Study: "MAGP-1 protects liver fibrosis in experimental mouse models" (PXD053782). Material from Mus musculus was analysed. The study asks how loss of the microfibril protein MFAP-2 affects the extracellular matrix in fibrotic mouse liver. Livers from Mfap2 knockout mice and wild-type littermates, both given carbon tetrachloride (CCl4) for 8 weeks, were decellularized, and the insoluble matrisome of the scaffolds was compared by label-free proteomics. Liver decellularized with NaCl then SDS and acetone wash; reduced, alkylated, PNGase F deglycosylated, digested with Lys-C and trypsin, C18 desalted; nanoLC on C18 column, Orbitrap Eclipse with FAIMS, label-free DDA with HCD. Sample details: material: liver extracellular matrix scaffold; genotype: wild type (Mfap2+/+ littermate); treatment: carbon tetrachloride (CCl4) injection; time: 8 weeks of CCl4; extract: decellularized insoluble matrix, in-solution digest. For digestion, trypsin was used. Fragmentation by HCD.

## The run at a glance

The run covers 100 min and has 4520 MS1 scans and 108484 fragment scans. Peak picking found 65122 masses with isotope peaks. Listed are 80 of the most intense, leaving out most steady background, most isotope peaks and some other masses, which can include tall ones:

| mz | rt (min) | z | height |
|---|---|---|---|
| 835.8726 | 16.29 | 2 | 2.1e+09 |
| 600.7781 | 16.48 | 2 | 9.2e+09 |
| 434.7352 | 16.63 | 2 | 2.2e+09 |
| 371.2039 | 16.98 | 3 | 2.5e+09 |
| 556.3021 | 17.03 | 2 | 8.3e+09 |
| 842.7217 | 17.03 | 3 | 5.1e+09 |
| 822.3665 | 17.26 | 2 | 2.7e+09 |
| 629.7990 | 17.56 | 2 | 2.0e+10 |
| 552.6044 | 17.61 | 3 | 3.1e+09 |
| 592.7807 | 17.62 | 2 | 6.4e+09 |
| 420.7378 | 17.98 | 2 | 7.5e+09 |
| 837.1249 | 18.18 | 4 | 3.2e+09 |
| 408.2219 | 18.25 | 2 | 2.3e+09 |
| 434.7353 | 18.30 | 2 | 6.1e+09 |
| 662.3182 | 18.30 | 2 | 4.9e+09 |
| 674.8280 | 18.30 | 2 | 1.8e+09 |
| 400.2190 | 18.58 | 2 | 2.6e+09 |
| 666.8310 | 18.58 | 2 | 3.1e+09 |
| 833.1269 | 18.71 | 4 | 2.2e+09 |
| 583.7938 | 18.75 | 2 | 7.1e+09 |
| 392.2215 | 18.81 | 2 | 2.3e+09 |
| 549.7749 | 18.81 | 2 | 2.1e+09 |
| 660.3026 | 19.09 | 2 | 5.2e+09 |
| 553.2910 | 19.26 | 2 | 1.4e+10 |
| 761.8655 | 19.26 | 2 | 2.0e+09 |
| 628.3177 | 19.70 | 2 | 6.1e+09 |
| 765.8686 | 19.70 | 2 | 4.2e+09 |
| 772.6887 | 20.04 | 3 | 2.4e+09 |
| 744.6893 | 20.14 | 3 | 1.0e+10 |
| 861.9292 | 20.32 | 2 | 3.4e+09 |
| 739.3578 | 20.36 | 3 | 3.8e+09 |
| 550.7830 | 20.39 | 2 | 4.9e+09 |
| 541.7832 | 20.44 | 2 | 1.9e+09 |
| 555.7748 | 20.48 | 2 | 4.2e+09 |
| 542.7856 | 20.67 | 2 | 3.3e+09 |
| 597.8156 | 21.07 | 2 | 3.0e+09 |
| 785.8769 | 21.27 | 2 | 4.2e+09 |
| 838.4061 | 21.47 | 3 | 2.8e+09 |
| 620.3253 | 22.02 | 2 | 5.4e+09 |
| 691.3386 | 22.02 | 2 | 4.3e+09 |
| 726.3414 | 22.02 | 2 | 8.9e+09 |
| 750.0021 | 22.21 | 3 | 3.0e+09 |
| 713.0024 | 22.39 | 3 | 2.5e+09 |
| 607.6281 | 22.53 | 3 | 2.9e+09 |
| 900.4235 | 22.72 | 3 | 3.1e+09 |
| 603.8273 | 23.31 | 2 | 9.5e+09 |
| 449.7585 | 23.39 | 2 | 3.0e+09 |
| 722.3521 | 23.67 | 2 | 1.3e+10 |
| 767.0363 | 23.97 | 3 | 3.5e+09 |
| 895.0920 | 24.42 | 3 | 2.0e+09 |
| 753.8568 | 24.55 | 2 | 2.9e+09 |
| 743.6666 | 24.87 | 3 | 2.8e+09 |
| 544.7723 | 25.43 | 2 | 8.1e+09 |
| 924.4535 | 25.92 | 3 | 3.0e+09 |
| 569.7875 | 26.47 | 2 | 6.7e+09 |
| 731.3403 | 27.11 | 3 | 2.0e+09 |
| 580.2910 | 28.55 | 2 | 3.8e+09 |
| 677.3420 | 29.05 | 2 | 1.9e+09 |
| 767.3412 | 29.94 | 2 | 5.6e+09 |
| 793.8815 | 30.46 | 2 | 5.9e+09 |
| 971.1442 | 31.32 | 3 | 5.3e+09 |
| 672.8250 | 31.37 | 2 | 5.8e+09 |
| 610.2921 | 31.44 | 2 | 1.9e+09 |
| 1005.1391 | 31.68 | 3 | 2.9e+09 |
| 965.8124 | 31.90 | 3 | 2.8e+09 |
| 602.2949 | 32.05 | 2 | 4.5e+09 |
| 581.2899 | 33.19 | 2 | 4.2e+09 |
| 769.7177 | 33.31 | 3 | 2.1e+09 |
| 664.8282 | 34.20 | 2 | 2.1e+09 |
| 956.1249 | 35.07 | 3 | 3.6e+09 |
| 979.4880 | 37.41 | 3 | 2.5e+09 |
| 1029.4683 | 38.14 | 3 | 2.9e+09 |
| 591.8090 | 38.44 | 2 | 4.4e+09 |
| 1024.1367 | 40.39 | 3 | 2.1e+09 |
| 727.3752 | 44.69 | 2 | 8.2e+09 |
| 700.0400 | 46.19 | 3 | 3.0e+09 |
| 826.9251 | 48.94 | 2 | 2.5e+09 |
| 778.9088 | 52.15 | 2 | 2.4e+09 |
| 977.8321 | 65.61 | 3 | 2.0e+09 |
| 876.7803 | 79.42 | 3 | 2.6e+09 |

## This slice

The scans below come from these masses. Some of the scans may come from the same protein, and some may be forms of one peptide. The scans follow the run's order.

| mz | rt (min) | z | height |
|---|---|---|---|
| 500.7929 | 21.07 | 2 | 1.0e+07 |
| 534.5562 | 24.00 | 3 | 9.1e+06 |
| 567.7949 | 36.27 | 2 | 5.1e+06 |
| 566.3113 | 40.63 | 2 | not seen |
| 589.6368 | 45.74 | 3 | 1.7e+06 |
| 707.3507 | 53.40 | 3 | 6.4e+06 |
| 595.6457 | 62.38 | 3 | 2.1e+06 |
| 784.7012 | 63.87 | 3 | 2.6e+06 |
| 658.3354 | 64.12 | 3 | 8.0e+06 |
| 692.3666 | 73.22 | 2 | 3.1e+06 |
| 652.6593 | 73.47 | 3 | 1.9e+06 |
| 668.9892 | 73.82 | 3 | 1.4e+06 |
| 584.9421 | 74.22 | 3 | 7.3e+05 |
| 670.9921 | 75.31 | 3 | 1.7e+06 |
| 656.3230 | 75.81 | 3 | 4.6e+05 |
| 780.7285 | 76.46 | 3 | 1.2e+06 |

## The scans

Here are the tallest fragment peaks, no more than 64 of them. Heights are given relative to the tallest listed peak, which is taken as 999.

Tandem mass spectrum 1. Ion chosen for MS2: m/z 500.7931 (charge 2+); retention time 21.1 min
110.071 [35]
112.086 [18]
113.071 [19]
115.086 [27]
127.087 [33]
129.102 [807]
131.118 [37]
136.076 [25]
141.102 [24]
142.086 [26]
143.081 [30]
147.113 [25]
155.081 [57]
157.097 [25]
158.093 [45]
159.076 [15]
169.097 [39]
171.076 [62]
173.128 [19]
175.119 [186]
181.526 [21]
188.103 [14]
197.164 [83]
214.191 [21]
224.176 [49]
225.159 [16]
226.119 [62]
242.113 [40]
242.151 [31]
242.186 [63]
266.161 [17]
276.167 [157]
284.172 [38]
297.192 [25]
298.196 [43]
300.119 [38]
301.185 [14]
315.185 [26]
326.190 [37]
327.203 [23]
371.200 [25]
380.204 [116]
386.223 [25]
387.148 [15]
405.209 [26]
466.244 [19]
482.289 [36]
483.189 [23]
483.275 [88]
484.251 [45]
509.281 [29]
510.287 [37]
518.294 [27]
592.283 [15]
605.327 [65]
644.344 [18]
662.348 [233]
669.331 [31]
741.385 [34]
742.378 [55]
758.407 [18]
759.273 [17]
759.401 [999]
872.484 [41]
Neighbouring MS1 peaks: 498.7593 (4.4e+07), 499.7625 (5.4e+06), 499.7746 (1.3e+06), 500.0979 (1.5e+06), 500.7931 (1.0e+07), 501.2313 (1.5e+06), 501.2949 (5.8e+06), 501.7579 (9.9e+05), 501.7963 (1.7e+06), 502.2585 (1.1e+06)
ID: KIPGSLETR
Reliability: high
Peak identities:
110.071 [35] (none)
112.086 [18] (R-NH3 immonium)
113.071 [19] (none)
115.086 [27] (none)
127.087 [33] (internal PG-CO)
129.102 [807] (none)
131.118 [37] (none)
136.076 [25] (none)
141.102 [24] (none)
142.086 [26] (none)
143.081 [30] (none)
147.113 [25] (none)
155.081 [57] (internal PG)
157.097 [25] (none)
158.093 [45] (y1-NH3)
159.076 [15] (none)
169.097 [39] (none)
171.076 [62] (none)
173.128 [19] (none)
175.119 [186] (y1)
181.526 [21] (none)
188.103 [14] (none)
197.164 [83] (none)
214.191 [21] (a2)
224.176 [49] (b2-H2O)
225.159 [16] (b2-NH3)
226.119 [62] (none)
242.113 [40] (internal PGS)
242.151 [31] (b5²⁺)
242.186 [63] (b2)
266.161 [17] (none)
276.167 [157] (y2)
284.172 [38] (none)
297.192 [25] (none)
298.196 [43] (none)
300.119 [38] (none)
301.185 [14] (none)
315.185 [26] (none)
326.190 [37] (none)
327.203 [23] (none)
371.200 [25] (y7-H2O²⁺)
380.204 [116] (y7²⁺)
386.223 [25] (none)
387.148 [15] (none)
405.209 [26] (y3)
466.244 [19] (none)
482.289 [36] (none)
483.189 [23] (none)
483.275 [88] (none)
484.251 [45] (none)
509.281 [29] (none)
510.287 [37] (none)
518.294 [27] (y4)
592.283 [15] (none)
605.327 [65] (y5)
644.344 [18] (none)
662.348 [233] (y6)
669.331 [31] (none)
741.385 [34] (y7-H2O)
742.378 [55] (y7-NH3)
758.407 [18] (none)
759.273 [17] (none)
759.401 [999] (y7)
872.484 [41] (y8)

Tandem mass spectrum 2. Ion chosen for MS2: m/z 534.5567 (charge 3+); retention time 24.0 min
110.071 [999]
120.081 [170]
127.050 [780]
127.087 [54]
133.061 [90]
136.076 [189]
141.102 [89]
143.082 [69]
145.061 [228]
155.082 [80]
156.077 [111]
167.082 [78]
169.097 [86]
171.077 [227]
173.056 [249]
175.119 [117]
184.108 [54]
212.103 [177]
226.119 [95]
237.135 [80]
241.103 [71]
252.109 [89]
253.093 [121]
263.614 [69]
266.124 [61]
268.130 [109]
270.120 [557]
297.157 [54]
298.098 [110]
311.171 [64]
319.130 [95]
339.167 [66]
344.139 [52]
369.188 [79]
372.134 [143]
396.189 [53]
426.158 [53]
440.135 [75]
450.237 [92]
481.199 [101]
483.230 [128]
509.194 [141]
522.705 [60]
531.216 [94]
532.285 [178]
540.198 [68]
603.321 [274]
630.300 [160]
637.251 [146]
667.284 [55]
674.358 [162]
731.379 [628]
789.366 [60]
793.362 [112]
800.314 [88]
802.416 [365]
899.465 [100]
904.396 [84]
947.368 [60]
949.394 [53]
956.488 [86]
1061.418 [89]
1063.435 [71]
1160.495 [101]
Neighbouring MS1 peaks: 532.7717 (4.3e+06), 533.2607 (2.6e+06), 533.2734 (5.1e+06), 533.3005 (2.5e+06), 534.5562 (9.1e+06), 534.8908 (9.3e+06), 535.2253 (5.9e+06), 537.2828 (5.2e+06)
ID: GDPNC[+57.0215]HQYFNVHN
Reliability: high
Peak identities:
110.071 [999] (H immonium)
120.081 [170] (F immonium)
127.050 [780] (y2-NH3²⁺)
127.087 [54] (none)
133.061 [90] (y1)
136.076 [189] (Y immonium)
141.102 [89] (none)
143.082 [69] (none)
145.061 [228] (a2)
155.082 [80] (none)
156.077 [111] (none)
167.082 [78] (none)
169.097 [86] (none)
171.077 [227] (none)
173.056 [249] (b2)
175.119 [117] (none)
184.108 [54] (internal PN-CO)
212.103 [177] (internal PN)
226.119 [95] (none)
237.135 [80] (internal VH)
241.103 [71] (none)
252.109 [89] (y2-H2O)
253.093 [121] (y2-NH3)
263.614 [69] (none)
266.124 [61] (internal HQ)
268.130 [109] (none)
270.120 [557] (y2)
297.157 [54] (none)
298.098 [110] (internal C[+57.0215]H)
311.171 [64] (none)
319.130 [95] (none)
339.167 [66] (none)
344.139 [52] (none)
369.188 [79] (y3)
372.134 [143] (internal PNC[+57.0215])
396.189 [53] (none)
426.158 [53] (internal C[+57.0215]HQ)
440.135 [75] (none)
450.237 [92] (none)
481.199 [101] (none)
483.230 [128] (y4)
509.194 [141] (internal PNC[+57.0215]H)
522.705 [60] (none)
531.216 [94] (none)
532.285 [178] (none)
540.198 [68] (internal NC[+57.0215]HQ)
603.321 [274] (none)
630.300 [160] (y5)
637.251 [146] (internal PNC[+57.0215]HQ)
667.284 [55] (none)
674.358 [162] (none)
731.379 [628] (none)
789.366 [60] (none)
793.362 [112] (y6)
800.314 [88] (internal PNC[+57.0215]HQY)
802.416 [365] (none)
899.465 [100] (none)
904.396 [84] (y7-NH3)
947.368 [60] (none)
949.394 [53] (none)
956.488 [86] (none)
1061.418 [89] (none)
1063.435 [71] (none)
1160.495 [101] (none)

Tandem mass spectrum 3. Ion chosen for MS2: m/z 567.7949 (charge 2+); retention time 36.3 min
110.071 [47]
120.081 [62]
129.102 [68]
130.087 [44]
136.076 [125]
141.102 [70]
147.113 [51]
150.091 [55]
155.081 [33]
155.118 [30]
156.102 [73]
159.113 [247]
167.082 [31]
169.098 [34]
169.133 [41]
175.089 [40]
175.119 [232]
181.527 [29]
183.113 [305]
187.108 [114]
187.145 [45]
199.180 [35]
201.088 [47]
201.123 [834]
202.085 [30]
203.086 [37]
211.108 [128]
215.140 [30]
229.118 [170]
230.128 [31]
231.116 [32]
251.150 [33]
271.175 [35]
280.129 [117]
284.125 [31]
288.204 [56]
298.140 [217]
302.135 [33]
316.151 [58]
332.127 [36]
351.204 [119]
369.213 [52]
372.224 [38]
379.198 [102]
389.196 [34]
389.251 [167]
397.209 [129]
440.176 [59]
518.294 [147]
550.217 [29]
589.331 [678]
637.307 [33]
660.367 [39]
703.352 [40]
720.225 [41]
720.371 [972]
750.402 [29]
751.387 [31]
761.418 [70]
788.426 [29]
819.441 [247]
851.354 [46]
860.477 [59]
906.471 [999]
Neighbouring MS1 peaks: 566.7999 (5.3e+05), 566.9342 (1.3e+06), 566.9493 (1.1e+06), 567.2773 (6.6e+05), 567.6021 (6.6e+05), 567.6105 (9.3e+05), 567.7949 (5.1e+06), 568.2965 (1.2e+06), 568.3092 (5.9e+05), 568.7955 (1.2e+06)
ID: EVSVMAETIR
Reliability: high
Peak identities:
110.071 [47] (none)
120.081 [62] (none)
129.102 [68] (none)
130.087 [44] (none)
136.076 [125] (none)
141.102 [70] (none)
147.113 [51] (none)
150.091 [55] (none)
155.081 [33] (none)
155.118 [30] (none)
156.102 [73] (none)
159.113 [247] (internal VS-CO)
167.082 [31] (none)
169.098 [34] (internal VS-H2O)
169.133 [41] (none)
175.089 [40] (internal MA-CO)
175.119 [232] (y1)
181.527 [29] (none)
183.113 [305] (none)
187.108 [114] (internal VS)
187.145 [45] (internal TI-CO)
199.180 [35] (none)
201.088 [47] (internal AE)
201.123 [834] (a2)
202.085 [30] (none)
203.086 [37] (internal MA)
211.108 [128] (b2-H2O)
215.140 [30] (internal TI)
229.118 [170] (b2)
230.128 [31] (none)
231.116 [32] (internal VM)
251.150 [33] (none)
271.175 [35] (y2-NH3)
280.129 [117] (none)
284.125 [31] (internal AET-H2O)
288.204 [56] (y2)
298.140 [217] (b3-H2O)
302.135 [33] (internal AET)
316.151 [58] (b3)
332.127 [36] (internal MAE)
351.204 [119] (none)
369.213 [52] (none)
372.224 [38] (y3-NH3)
379.198 [102] (none)
389.196 [34] (none)
389.251 [167] (y3)
397.209 [129] (b4-H2O)
440.176 [59] (none)
518.294 [147] (y4)
550.217 [29] (none)
589.331 [678] (y5)
637.307 [33] (none)
660.367 [39] (none)
703.352 [40] (y6-NH3)
720.225 [41] (none)
720.371 [972] (y6)
750.402 [29] (none)
751.387 [31] (none)
761.418 [70] (none)
788.426 [29] (none)
819.441 [247] (y7)
851.354 [46] (none)
860.477 [59] (none)
906.471 [999] (y8)

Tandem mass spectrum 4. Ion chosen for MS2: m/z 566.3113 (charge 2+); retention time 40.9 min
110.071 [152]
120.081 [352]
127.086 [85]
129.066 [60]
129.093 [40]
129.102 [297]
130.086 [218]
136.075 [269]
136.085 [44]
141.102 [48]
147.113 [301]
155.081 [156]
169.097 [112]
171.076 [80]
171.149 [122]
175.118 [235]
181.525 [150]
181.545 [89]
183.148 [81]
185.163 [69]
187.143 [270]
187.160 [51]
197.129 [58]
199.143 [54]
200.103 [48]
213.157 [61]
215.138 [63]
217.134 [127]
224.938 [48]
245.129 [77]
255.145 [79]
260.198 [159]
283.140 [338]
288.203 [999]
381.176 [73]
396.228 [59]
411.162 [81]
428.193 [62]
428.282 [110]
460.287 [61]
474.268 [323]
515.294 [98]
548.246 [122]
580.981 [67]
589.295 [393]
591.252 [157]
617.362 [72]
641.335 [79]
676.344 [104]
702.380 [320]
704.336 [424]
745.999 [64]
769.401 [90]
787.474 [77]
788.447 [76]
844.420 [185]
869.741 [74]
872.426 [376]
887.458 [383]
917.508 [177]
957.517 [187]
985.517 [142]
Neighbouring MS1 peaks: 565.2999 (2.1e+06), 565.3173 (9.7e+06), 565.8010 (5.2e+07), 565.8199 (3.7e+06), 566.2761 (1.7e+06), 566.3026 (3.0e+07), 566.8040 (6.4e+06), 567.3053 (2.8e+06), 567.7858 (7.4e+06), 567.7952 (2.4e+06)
ID: unassigned

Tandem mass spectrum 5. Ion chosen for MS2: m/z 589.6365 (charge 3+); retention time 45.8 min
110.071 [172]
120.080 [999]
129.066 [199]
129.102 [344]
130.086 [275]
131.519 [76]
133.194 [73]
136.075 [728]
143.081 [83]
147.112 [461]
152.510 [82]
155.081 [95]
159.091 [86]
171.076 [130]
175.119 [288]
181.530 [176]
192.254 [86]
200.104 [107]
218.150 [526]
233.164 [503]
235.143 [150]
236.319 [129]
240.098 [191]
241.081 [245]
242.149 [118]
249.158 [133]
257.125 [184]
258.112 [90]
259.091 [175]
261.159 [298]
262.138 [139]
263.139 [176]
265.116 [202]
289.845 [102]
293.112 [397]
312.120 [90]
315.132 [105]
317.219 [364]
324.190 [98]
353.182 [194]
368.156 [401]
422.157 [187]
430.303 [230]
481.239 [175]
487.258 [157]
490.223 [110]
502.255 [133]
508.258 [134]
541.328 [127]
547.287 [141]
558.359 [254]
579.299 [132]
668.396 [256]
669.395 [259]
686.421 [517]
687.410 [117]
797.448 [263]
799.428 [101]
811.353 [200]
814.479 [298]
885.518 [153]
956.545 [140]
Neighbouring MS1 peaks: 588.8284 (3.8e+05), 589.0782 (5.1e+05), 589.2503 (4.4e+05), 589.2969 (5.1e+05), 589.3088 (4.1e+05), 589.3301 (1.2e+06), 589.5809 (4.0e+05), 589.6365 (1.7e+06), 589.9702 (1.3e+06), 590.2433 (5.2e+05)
ID: FLYEEEAAQQQLVAK
Reliability: high
Peak identities:
110.071 [172] (none)
120.080 [999] (F immonium)
129.066 [199] (none)
129.102 [344] (y1-H2O)
130.086 [275] (y1-NH3)
131.519 [76] (none)
133.194 [73] (none)
136.075 [728] (Y immonium)
143.081 [83] (internal AA)
147.112 [461] (y1)
152.510 [82] (none)
155.081 [95] (none)
159.091 [86] (none)
171.076 [130] (none)
175.119 [288] (none)
181.530 [176] (none)
192.254 [86] (none)
200.104 [107] (internal AQ)
218.150 [526] (y2)
233.164 [503] (a2)
235.143 [150] (none)
236.319 [129] (none)
240.098 [191] (none)
241.081 [245] (internal EE-H2O)
242.149 [118] (internal QL)
249.158 [133] (none)
257.125 [184] (internal QQ)
258.112 [90] (none)
259.091 [175] (internal EE)
261.159 [298] (b2)
262.138 [139] (none)
263.139 [176] (none)
265.116 [202] (internal YE-CO)
289.845 [102] (none)
293.112 [397] (internal YE)
312.120 [90] (none)
315.132 [105] (none)
317.219 [364] (y3)
324.190 [98] (none)
353.182 [194] (none)
368.156 [401] (none)
422.157 [187] (internal YEE)
430.303 [230] (y4)
481.239 [175] (none)
487.258 [157] (none)
490.223 [110] (none)
502.255 [133] (none)
508.258 [134] (none)
541.328 [127] (y5-NH3)
547.287 [141] (none)
558.359 [254] (y5)
579.299 [132] (none)
668.396 [256] (none)
669.395 [259] (y6-NH3)
686.421 [517] (y6)
687.410 [117] (none)
797.448 [263] (y7-NH3)
799.428 [101] (none)
811.353 [200] (b6)
814.479 [298] (y7)
885.518 [153] (y8)
956.545 [140] (y9)

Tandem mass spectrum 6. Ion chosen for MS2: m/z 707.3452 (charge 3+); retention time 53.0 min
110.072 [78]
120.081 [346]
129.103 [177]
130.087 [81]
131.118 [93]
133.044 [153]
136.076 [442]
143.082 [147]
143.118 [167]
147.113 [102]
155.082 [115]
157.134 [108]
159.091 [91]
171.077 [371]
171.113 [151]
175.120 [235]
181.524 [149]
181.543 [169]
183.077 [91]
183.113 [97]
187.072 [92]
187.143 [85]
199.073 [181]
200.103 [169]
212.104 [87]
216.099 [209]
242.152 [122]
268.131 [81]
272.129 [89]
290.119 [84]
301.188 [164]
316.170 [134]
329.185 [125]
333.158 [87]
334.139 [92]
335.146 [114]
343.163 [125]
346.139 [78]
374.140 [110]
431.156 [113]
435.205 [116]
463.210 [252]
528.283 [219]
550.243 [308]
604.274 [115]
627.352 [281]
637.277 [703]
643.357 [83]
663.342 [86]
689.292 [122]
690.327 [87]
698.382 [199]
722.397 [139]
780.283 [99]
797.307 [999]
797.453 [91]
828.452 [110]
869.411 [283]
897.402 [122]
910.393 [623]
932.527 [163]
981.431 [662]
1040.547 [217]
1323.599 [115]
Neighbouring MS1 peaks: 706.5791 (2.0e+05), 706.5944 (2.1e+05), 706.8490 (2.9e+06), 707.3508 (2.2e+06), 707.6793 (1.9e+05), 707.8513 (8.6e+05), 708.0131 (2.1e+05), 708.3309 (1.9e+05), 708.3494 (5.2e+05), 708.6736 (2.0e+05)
ID: AQSQLVAVGDAVALC[+57.0215]SSGAC[+57.0215]R
Reliability: high
Peak identities:
110.072 [78] (none)
120.081 [346] (none)
129.103 [177] (none)
130.087 [81] (none)
131.118 [93] (none)
133.044 [153] (C(cam) immonium)
136.076 [442] (none)
143.082 [147] (none)
143.118 [167] (internal VA-CO)
147.113 [102] (none)
155.082 [115] (none)
157.134 [108] (none)
159.091 [91] (none)
171.077 [371] (none)
171.113 [151] (internal VA)
175.120 [235] (y1)
181.524 [149] (none)
181.543 [169] (none)
183.077 [91] (b2-NH3)
183.113 [97] (none)
187.072 [92] (internal DA)
187.143 [85] (none)
199.073 [181] (none)
200.103 [169] (b2)
212.104 [87] (none)
216.099 [209] (internal QS)
242.152 [122] (internal QL)
268.131 [81] (none)
272.129 [89] (none)
290.119 [84] (none)
301.188 [164] (none)
316.170 [134] (none)
329.185 [125] (internal SQL)
333.158 [87] (none)
334.139 [92] (none)
335.146 [114] (y2)
343.163 [125] (internal AVGD)
346.139 [78] (none)
374.140 [110] (none)
431.156 [113] (none)
435.205 [116] (none)
463.210 [252] (y4)
528.283 [219] (b5)
550.243 [308] (y5)
604.274 [115] (none)
627.352 [281] (b6)
637.277 [703] (y6)
643.357 [83] (none)
663.342 [86] (none)
689.292 [122] (none)
690.327 [87] (none)
698.382 [199] (b7)
722.397 [139] (none)
780.283 [99] (y7-NH3)
797.307 [999] (y7)
797.453 [91] (b8)
828.452 [110] (none)
869.411 [283] (none)
897.402 [122] (none)
910.393 [623] (y8)
932.527 [163] (none)
981.431 [662] (y9)
1040.547 [217] (b11)
1323.599 [115] (y13)

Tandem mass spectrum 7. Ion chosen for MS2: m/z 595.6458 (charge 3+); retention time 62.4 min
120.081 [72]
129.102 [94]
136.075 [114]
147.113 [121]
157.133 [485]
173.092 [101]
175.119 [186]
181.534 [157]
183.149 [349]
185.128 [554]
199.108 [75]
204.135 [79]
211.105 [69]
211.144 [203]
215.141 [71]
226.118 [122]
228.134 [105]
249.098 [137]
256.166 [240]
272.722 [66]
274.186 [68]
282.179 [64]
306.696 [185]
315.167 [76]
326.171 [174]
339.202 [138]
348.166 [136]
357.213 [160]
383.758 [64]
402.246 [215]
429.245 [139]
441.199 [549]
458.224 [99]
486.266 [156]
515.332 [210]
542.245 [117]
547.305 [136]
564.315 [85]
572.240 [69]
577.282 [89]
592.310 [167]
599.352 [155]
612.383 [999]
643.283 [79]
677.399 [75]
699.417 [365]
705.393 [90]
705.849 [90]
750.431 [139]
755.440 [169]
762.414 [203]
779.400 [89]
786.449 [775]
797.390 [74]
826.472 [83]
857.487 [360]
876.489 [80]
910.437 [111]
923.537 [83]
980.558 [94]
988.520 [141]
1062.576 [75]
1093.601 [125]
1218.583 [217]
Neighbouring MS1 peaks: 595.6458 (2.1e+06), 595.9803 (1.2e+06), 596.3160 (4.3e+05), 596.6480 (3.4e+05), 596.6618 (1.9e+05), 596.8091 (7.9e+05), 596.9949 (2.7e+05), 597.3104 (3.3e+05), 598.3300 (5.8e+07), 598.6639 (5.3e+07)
ID: ALATPLDDMASSPIQVR
Reliability: high
Peak identities:
120.081 [72] (none)
129.102 [94] (none)
136.075 [114] (none)
147.113 [121] (none)
157.133 [485] (a2)
173.092 [101] (internal AT)
175.119 [186] (y1)
181.534 [157] (none)
183.149 [349] (internal PL-CO)
185.128 [554] (b2)
199.108 [75] (internal TP)
204.135 [79] (none)
211.105 [69] (none)
211.144 [203] (internal PL)
215.141 [71] (none)
226.118 [122] (none)
228.134 [105] (internal QV)
249.098 [137] (none)
256.166 [240] (b3)
272.722 [66] (none)
274.186 [68] (y2)
282.179 [64] (none)
306.696 [185] (y5²⁺)
315.167 [76] (none)
326.171 [174] (internal PLD)
339.202 [138] (b4-H2O)
348.166 [136] (none)
357.213 [160] (b4)
383.758 [64] (none)
402.246 [215] (y3)
429.245 [139] (y8²⁺)
441.199 [549] (internal PLDD)
458.224 [99] (none)
486.266 [156] (none)
515.332 [210] (y4)
542.245 [117] (none)
547.305 [136] (none)
564.315 [85] (none)
572.240 [69] (internal PLDDM)
577.282 [89] (none)
592.310 [167] (none)
599.352 [155] (none)
612.383 [999] (y5)
643.283 [79] (none)
677.399 [75] (none)
699.417 [365] (y6)
705.393 [90] (none)
705.849 [90] (y13-H2O²⁺)
750.431 [139] (none)
755.440 [169] (none)
762.414 [203] (none)
779.400 [89] (b8-H2O)
786.449 [775] (y7)
797.390 [74] (none)
826.472 [83] (none)
857.487 [360] (y8)
876.489 [80] (none)
910.437 [111] (b9-H2O)
923.537 [83] (none)
980.558 [94] (none)
988.520 [141] (y9)
1062.576 [75] (none)
1093.601 [125] (none)
1218.583 [217] (y11)

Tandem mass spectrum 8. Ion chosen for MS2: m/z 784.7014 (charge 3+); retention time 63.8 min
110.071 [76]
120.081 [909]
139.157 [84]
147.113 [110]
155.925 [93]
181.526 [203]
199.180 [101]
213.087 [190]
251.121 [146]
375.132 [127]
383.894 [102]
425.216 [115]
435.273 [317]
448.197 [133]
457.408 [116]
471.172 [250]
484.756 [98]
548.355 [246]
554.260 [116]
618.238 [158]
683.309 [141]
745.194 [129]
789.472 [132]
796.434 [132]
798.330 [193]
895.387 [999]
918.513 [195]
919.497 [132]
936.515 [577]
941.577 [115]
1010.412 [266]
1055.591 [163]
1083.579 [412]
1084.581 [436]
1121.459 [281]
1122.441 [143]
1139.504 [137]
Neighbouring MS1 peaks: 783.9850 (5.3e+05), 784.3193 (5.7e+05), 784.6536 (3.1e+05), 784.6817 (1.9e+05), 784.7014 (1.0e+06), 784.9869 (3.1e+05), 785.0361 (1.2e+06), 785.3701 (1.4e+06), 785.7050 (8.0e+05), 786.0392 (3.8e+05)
ID: ILAHLTGTEFMQDPDEEFMK
Reliability: high
Peak identities:
110.071 [76] (H immonium)
120.081 [909] (F immonium)
139.157 [84] (none)
147.113 [110] (y1)
155.925 [93] (none)
181.526 [203] (none)
199.180 [101] (a2)
213.087 [190] (internal DP)
251.121 [146] (none)
375.132 [127] (internal MQD)
383.894 [102] (none)
425.216 [115] (y3)
435.273 [317] (b4)
448.197 [133] (y7²⁺)
457.408 [116] (none)
471.172 [250] (internal PDEE)
484.756 [98] (none)
548.355 [246] (b5)
554.260 [116] (y4)
618.238 [158] (internal PDEEF)
683.309 [141] (y5)
745.194 [129] (none)
789.472 [132] (b8-H2O)
796.434 [132] (none)
798.330 [193] (y6)
895.387 [999] (y7)
918.513 [195] (b9-H2O)
919.497 [132] (none)
936.515 [577] (b9)
941.577 [115] (none)
1010.412 [266] (y8)
1055.591 [163] (a10)
1083.579 [412] (b10)
1084.581 [436] (b10 13C)
1121.459 [281] (y9-NH3)
1122.441 [143] (none)
1139.504 [137] (none)

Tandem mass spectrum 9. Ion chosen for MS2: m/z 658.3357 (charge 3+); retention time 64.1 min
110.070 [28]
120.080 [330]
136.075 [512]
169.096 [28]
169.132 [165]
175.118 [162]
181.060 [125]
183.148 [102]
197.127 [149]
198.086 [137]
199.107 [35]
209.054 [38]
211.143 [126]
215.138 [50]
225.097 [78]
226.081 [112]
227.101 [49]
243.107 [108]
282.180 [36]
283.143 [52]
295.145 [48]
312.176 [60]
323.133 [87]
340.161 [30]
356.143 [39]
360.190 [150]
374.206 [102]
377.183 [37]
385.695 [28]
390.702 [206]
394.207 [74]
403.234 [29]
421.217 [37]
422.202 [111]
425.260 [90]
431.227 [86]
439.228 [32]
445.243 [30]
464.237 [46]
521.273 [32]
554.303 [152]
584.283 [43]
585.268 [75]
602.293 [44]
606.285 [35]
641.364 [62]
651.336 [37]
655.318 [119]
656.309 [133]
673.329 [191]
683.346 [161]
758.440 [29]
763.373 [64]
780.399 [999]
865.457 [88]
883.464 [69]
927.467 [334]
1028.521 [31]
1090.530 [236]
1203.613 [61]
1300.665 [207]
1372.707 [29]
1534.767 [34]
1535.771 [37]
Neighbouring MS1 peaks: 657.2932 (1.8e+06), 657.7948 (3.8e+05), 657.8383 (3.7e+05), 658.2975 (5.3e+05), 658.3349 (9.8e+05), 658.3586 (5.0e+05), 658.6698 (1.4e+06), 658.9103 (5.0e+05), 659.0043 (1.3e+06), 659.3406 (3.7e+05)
ID: QNPVYAPLYFPEELHR
Reliability: high
Peak identities:
110.070 [28] (H immonium)
120.080 [330] (F immonium)
136.075 [512] (Y immonium)
169.096 [28] (internal AP)
169.132 [165] (internal PV-CO)
175.118 [162] (y1)
181.060 [125] (none)
183.148 [102] (internal PL-CO)
197.127 [149] (internal PV)
198.086 [137] (none)
199.107 [35] (internal PE-CO)
209.054 [38] (none)
211.143 [126] (internal PL)
215.138 [50] (none)
225.097 [78] (b2-H2O)
226.081 [112] (b2-NH3)
227.101 [49] (internal PE)
243.107 [108] (b2)
282.180 [36] (internal APL)
283.143 [52] (none)
295.145 [48] (none)
312.176 [60] (y2)
323.133 [87] (b3-NH3)
340.161 [30] (b3)
356.143 [39] (internal PEE)
360.190 [150] (internal PVY)
374.206 [102] (internal PLY)
377.183 [37] (none)
385.695 [28] (none)
390.702 [206] (y6²⁺)
394.207 [74] (none)
403.234 [29] (none)
421.217 [37] (b4-H2O)
422.202 [111] (b4-NH3)
425.260 [90] (y3)
431.227 [86] (internal PVYA)
439.228 [32] (b4)
445.243 [30] (internal YAPL)
464.237 [46] (y7²⁺)
521.273 [32] (internal PLYF)
554.303 [152] (y4)
584.283 [43] (b5-H2O)
585.268 [75] (b5-NH3)
602.293 [44] (b5)
606.285 [35] (internal PEELH)
641.364 [62] (internal PVYAPL)
651.336 [37] (none)
655.318 [119] (b6-H2O)
656.309 [133] (b6-NH3)
673.329 [191] (b6)
683.346 [161] (y5)
758.440 [29] (none)
763.373 [64] (y6-NH3)
780.399 [999] (y6)
865.457 [88] (b8-H2O)
883.464 [69] (b8)
927.467 [334] (y7)
1028.521 [31] (b9-H2O)
1090.530 [236] (y8)
1203.613 [61] (y9)
1300.665 [207] (y10)
1372.707 [29] (none)
1534.767 [34] (y12)
1535.771 [37] (y12 13C)

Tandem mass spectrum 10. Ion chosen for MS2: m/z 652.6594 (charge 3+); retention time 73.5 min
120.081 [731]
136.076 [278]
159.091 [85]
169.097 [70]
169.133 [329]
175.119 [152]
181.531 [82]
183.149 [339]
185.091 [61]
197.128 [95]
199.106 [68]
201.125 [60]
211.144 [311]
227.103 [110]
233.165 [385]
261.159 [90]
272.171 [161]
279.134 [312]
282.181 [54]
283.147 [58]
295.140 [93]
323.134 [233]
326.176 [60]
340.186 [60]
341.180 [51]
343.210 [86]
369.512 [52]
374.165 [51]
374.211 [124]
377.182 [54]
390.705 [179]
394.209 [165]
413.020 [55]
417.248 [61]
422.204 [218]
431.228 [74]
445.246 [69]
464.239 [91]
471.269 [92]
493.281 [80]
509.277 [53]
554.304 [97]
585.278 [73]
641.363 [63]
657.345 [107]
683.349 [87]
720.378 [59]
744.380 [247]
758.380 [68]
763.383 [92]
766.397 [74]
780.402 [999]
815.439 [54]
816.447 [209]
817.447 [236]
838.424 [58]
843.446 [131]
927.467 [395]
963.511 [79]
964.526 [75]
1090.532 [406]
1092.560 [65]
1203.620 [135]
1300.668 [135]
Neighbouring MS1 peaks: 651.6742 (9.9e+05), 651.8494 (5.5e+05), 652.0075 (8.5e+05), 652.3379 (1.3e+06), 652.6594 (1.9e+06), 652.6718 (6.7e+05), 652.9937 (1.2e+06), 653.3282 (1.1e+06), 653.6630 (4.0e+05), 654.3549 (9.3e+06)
Compared with scan 9, this peptide measures about 17.03 Da lighter. The peaks in common include scan 9's y5, y6, y6²⁺, y7, y7²⁺, y8, y9 and y10. Shifted by that mass: that scan's b3 to 323.134, b4 to 422.204.
ID: [-17.0265]-QNPVYAPLYFPEELHR
Reliability: high
Peak identities:
120.081 [731] (F immonium)
136.076 [278] (Y immonium)
159.091 [85] (none)
169.097 [70] (internal AP)
169.133 [329] (internal PV-CO)
175.119 [152] (y1)
181.531 [82] (none)
183.149 [339] (internal PL-CO)
185.091 [61] (none)
197.128 [95] (internal PV)
199.106 [68] (internal PE-CO)
201.125 [60] (none)
211.144 [311] (internal PL)
227.103 [110] (internal PE)
233.165 [385] (none)
261.159 [90] (none)
272.171 [161] (none)
279.134 [312] (none)
282.181 [54] (internal APL)
283.147 [58] (none)
295.140 [93] (a3)
323.134 [233] (b3)
326.176 [60] (none)
340.186 [60] (none)
341.180 [51] (none)
343.210 [86] (none)
369.512 [52] (none)
374.165 [51] (none)
374.211 [124] (internal PLY)
377.182 [54] (none)
390.705 [179] (y6²⁺)
394.209 [165] (a4)
413.020 [55] (none)
417.248 [61] (none)
422.204 [218] (b4)
431.228 [74] (internal PVYA)
445.246 [69] (internal YAPL)
464.239 [91] (y7²⁺)
471.269 [92] (none)
493.281 [80] (none)
509.277 [53] (none)
554.304 [97] (y4)
585.278 [73] (none)
641.363 [63] (internal PVYAPL)
657.345 [107] (none)
683.349 [87] (y5)
720.378 [59] (none)
744.380 [247] (none)
758.380 [68] (none)
763.383 [92] (y6-NH3)
766.397 [74] (none)
780.402 [999] (y6)
815.439 [54] (none)
816.447 [209] (none)
817.447 [236] (none)
838.424 [58] (none)
843.446 [131] (none)
927.467 [395] (y7)
963.511 [79] (none)
964.526 [75] (none)
1090.532 [406] (y8)
1092.560 [65] (none)
1203.620 [135] (y9)
1300.668 [135] (y10)

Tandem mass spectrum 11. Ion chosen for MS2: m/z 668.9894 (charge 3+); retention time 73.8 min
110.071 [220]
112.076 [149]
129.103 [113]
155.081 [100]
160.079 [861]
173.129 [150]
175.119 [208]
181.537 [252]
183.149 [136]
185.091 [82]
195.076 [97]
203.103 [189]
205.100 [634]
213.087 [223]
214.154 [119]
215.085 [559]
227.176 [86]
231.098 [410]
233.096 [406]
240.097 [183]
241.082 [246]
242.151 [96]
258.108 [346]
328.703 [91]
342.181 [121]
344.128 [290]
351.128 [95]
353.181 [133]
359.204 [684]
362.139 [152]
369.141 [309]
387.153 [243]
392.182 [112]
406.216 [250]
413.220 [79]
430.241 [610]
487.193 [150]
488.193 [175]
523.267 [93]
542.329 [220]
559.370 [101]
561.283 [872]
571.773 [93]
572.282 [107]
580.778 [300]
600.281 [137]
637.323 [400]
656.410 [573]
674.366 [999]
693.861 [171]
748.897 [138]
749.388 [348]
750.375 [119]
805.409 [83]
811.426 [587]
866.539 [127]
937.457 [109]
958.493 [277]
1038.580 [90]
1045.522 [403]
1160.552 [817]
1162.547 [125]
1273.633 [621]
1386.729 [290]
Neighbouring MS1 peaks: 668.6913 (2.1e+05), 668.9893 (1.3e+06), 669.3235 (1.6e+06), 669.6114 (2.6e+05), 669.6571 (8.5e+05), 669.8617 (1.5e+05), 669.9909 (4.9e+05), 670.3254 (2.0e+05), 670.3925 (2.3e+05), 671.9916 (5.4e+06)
ID: MTEEQLLDSFHLMAPSR
Reliability: high
Peak identities:
110.071 [220] (H immonium)
112.076 [149] (none)
129.103 [113] (none)
155.081 [100] (none)
160.079 [861] (none)
173.129 [150] (none)
175.119 [208] (y1)
181.537 [252] (none)
183.149 [136] (none)
185.091 [82] (internal PS)
195.076 [97] (none)
203.103 [189] (internal TE-CO)
205.100 [634] (a2)
213.087 [223] (internal TE-H2O)
214.154 [119] (internal QL-CO)
215.085 [559] (b2-H2O)
227.176 [86] (internal LL)
231.098 [410] (internal TE)
233.096 [406] (b2)
240.097 [183] (internal EQ-H2O)
241.082 [246] (none)
242.151 [96] (internal QL)
258.108 [346] (internal EQ)
328.703 [91] (none)
342.181 [121] (y3-NH3)
344.128 [290] (b3-H2O)
351.128 [95] (none)
353.181 [133] (none)
359.204 [684] (y3)
362.139 [152] (b3)
369.141 [309] (internal EEQ-H2O)
387.153 [243] (internal EEQ)
392.182 [112] (none)
406.216 [250] (y7²⁺)
413.220 [79] (internal LMAP)
430.241 [610] (y4)
487.193 [150] (internal DSFH)
488.193 [175] (none)
523.267 [93] (y9²⁺)
542.329 [220] (none)
559.370 [101] (none)
561.283 [872] (y5)
571.773 [93] (y10-H2O²⁺)
572.282 [107] (none)
580.778 [300] (y10²⁺)
600.281 [137] (none)
637.323 [400] (y11²⁺)
656.410 [573] (none)
674.366 [999] (y6)
693.861 [171] (y12²⁺)
748.897 [138] (none)
749.388 [348] (none)
750.375 [119] (none)
805.409 [83] (none)
811.426 [587] (y7)
866.539 [127] (none)
937.457 [109] (y16²⁺)
958.493 [277] (y8)
1038.580 [90] (none)
1045.522 [403] (y9)
1160.552 [817] (y10)
1162.547 [125] (none)
1273.633 [621] (y11)
1386.729 [290] (y12)

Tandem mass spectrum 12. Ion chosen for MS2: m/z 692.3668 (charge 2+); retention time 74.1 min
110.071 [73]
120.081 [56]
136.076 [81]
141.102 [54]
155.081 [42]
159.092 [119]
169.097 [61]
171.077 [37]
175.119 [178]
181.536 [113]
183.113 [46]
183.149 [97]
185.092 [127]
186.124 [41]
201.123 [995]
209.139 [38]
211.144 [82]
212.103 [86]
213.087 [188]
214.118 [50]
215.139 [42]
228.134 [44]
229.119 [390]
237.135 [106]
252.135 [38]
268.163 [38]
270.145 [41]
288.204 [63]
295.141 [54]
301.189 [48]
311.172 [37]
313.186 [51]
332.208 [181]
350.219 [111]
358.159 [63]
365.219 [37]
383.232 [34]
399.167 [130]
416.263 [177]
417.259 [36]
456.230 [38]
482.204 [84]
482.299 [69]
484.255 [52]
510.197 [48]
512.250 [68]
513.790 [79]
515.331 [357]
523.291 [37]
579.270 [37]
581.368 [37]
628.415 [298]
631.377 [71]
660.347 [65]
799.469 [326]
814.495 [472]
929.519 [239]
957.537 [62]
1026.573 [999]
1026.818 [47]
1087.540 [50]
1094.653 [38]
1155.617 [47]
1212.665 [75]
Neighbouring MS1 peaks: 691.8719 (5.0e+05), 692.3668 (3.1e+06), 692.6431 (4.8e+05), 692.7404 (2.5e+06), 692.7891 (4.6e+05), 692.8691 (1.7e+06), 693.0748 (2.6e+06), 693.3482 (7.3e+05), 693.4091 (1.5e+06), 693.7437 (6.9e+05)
ID: DLEPDWLVQLR
Reliability: high
Peak identities:
110.071 [73] (none)
120.081 [56] (none)
136.076 [81] (none)
141.102 [54] (none)
155.081 [42] (none)
159.092 [119] (W immonium)
169.097 [61] (none)
171.077 [37] (none)
175.119 [178] (y1)
181.536 [113] (none)
183.113 [46] (none)
183.149 [97] (none)
185.092 [127] (internal PD-CO)
186.124 [41] (none)
201.123 [995] (a2)
209.139 [38] (none)
211.144 [82] (none)
212.103 [86] (none)
213.087 [188] (internal PD)
214.118 [50] (none)
215.139 [42] (none)
228.134 [44] (internal VQ)
229.119 [390] (b2)
237.135 [106] (none)
252.135 [38] (none)
268.163 [38] (none)
270.145 [41] (none)
288.204 [63] (y2)
295.141 [54] (none)
301.189 [48] (none)
311.172 [37] (none)
313.186 [51] (none)
332.208 [181] (none)
350.219 [111] (none)
358.159 [63] (b3)
365.219 [37] (none)
383.232 [34] (none)
399.167 [130] (internal PDW)
416.263 [177] (y3)
417.259 [36] (none)
456.230 [38] (none)
482.204 [84] (none)
482.299 [69] (none)
484.255 [52] (none)
510.197 [48] (none)
512.250 [68] (internal PDWL)
513.790 [79] (y8²⁺)
515.331 [357] (y4)
523.291 [37] (none)
579.270 [37] (none)
581.368 [37] (none)
628.415 [298] (y5)
631.377 [71] (none)
660.347 [65] (none)
799.469 [326] (none)
814.495 [472] (y6)
929.519 [239] (y7)
957.537 [62] (none)
1026.573 [999] (y8)
1026.818 [47] (none)
1087.540 [50] (none)
1094.653 [38] (none)
1155.617 [47] (y9)
1212.665 [75] (none)

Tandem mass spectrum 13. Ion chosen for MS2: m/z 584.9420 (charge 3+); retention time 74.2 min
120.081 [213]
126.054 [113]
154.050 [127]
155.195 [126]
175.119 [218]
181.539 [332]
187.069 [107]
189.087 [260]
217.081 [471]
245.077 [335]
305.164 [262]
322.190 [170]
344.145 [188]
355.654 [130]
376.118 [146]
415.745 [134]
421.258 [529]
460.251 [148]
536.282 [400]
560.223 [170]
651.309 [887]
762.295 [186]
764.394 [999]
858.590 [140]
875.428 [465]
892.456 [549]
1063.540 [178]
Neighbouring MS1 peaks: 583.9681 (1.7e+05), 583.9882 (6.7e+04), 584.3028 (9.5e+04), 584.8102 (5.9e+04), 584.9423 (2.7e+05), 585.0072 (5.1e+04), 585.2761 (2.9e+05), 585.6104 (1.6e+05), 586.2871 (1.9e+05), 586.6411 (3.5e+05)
ID: SEVDEMAVQLDDVFR
Reliability: high
Peak identities:
120.081 [213] (F immonium)
126.054 [113] (none)
154.050 [127] (none)
155.195 [126] (none)
175.119 [218] (y1)
181.539 [332] (none)
187.069 [107] (none)
189.087 [260] (a2)
217.081 [471] (b2)
245.077 [335] (internal DE)
305.164 [262] (y2-NH3)
322.190 [170] (y2)
344.145 [188] (internal EVD)
355.654 [130] (none)
376.118 [146] (internal DEM)
415.745 [134] (none)
421.258 [529] (y3)
460.251 [148] (none)
536.282 [400] (y4)
560.223 [170] (b5)
651.309 [887] (y5)
762.295 [186] (b7)
764.394 [999] (y6)
858.590 [140] (none)
875.428 [465] (y7-NH3)
892.456 [549] (y7)
1063.540 [178] (none)

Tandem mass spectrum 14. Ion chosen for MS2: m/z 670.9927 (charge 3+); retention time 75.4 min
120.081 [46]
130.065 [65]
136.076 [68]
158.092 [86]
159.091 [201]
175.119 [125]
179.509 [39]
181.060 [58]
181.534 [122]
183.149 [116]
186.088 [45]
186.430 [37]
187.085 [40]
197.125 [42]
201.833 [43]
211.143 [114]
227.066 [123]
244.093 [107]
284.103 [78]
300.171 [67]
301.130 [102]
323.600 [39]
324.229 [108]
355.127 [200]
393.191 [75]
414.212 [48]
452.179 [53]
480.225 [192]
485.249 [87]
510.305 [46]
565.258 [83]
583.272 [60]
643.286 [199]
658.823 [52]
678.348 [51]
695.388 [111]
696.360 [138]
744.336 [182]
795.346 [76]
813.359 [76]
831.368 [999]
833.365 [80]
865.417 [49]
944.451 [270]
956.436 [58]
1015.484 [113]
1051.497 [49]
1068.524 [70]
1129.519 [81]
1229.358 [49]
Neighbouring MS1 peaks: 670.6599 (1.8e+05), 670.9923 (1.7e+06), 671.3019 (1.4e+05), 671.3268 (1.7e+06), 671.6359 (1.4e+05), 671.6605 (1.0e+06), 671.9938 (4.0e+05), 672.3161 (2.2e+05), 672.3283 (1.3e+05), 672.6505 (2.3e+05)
ID: EDQPILWNAISTYSSMR
Reliability: high
Peak identities:
120.081 [46] (none)
130.065 [65] (none)
136.076 [68] (Y immonium)
158.092 [86] (y1-NH3)
159.091 [201] (W immonium)
175.119 [125] (y1)
179.509 [39] (none)
181.060 [58] (none)
181.534 [122] (none)
183.149 [116] (internal PI-CO)
186.088 [45] (internal NA)
186.430 [37] (none)
187.085 [40] (none)
197.125 [42] (none)
201.833 [43] (none)
211.143 [114] (internal PI)
227.066 [123] (b2-H2O)
244.093 [107] (internal DQ)
284.103 [78] (none)
300.171 [67] (internal LW)
301.130 [102] (internal WN)
323.600 [39] (none)
324.229 [108] (internal PIL)
355.127 [200] (b3-H2O)
393.191 [75] (y3)
414.212 [48] (internal LWN)
452.179 [53] (b4-H2O)
480.225 [192] (y4)
485.249 [87] (internal LWNA)
510.305 [46] (internal PILW)
565.258 [83] (none)
583.272 [60] (b5)
643.286 [199] (y5)
658.823 [52] (none)
678.348 [51] (b6-H2O)
695.388 [111] (internal PILWNA)
696.360 [138] (b6)
744.336 [182] (y6)
795.346 [76] (none)
813.359 [76] (y7-H2O)
831.368 [999] (y7)
833.365 [80] (none)
865.417 [49] (b7-NH3)
944.451 [270] (y8)
956.436 [58] (none)
1015.484 [113] (y9)
1051.497 [49] (none)
1068.524 [70] (none)
1129.519 [81] (y10)
1229.358 [49] (none)

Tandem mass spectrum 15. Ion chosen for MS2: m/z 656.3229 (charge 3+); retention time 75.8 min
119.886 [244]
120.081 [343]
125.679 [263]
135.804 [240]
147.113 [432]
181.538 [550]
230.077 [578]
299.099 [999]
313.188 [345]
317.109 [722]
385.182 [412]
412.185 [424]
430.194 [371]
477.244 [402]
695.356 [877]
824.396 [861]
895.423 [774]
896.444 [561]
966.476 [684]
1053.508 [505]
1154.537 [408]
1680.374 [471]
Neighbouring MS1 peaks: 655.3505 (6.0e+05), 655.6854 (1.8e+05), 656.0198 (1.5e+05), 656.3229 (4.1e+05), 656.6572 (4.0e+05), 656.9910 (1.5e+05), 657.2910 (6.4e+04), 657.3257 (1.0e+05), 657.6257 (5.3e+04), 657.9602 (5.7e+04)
ID: DNSIIAQATSAAEAFC[+57.0215]AVK
Reliability: high
Peak identities:
119.886 [244] (none)
120.081 [343] (F immonium)
125.679 [263] (none)
135.804 [240] (none)
147.113 [432] (y1)
181.538 [550] (none)
230.077 [578] (b2)
299.099 [999] (b3-H2O)
313.188 [345] (internal IAQ)
317.109 [722] (b3)
385.182 [412] (none)
412.185 [424] (b4-H2O)
430.194 [371] (b4)
477.244 [402] (y4)
695.356 [877] (y6)
824.396 [861] (y7)
895.423 [774] (y8)
896.444 [561] (b9-H2O)
966.476 [684] (y9)
1053.508 [505] (y10)
1154.537 [408] (y11)
1680.374 [471] (none)

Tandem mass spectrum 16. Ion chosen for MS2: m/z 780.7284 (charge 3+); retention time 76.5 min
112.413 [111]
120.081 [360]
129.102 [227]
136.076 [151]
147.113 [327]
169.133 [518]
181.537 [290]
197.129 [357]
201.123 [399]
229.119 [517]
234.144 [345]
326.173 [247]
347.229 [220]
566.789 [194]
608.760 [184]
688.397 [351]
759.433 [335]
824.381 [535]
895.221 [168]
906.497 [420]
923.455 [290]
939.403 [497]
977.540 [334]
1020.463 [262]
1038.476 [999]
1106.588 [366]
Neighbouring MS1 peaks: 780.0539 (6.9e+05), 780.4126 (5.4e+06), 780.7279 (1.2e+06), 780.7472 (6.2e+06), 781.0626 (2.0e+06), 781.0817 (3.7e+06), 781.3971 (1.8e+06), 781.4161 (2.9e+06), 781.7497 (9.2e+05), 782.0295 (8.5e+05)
ID: VPPTQEDGVDPVEAFAQNVLSK
Reliability: high
Peak identities:
112.413 [111] (none)
120.081 [360] (F immonium)
129.102 [227] (y1-H2O)
136.076 [151] (none)
147.113 [327] (y1)
169.133 [518] (a2)
181.537 [290] (none)
197.129 [357] (b2)
201.123 [399] (internal LS)
229.119 [517] (internal VE)
234.144 [345] (y2)
326.173 [247] (internal PVE)
347.229 [220] (y3)
566.789 [194] (none)
608.760 [184] (none)
688.397 [351] (y6)
759.433 [335] (y7)
824.381 [535] (b8)
895.221 [168] (none)
906.497 [420] (y8)
923.455 [290] (b9)
939.403 [497] (none)
977.540 [334] (y9)
1020.463 [262] (b10-H2O)
1038.476 [999] (b10)
1106.588 [366] (y10)

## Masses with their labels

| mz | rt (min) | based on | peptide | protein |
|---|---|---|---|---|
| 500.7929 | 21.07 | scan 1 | KIPGSLETR | Igfbp1 |
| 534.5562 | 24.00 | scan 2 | GDPNC[+57.0215]HQYFNVHN | Igfbp1 |
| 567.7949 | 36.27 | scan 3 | EVSVMAETIR | Helz2 |
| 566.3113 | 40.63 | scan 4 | unlabelled | - |
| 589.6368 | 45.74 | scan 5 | FLYEEEAAQQQLVAK | Helz2 |
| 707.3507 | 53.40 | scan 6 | AQSQLVAVGDAVALC[+57.0215]SSGAC[+57.0215]R | Helz2 |
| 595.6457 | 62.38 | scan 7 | ALATPLDDMASSPIQVR | Helz2 |
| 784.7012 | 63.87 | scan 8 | ILAHLTGTEFMQDPDEEFMK | Pdlim7 |
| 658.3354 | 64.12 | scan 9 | QNPVYAPLYFPEELHR | Hmox1 |
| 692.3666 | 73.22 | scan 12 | DLEPDWLVQLR | Sec16b |
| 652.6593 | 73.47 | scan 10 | [-17.0265]-QNPVYAPLYFPEELHR | Hmox1 |
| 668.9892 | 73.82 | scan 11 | MTEEQLLDSFHLMAPSR | Igfbp1 |
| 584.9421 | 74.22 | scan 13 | SEVDEMAVQLDDVFR | Morc3 |
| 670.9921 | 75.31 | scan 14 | EDQPILWNAISTYSSMR | Igfbp1 |
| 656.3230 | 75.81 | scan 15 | DNSIIAQATSAAEAFC[+57.0215]AVK | Ifi47 |
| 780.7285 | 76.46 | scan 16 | VPPTQEDGVDPVEAFAQNVLSK | Ssrp1 |

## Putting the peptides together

- Scans 1, 2, 11 and 14: 4 peptides of Insulin-like growth factor-binding protein 1 (Igfbp1, P47876). These scans cover residues 142-175 and 251-272 of its 272 residues.
- Scans 3, 5, 6 and 7: 4 peptides of 3'-5' exoribonuclease HELZ2 (Helz2, E9QAM5). These scans cover residues 398-407, 595-609, 1151-1171 and 1372-1388 of its 2947 residues.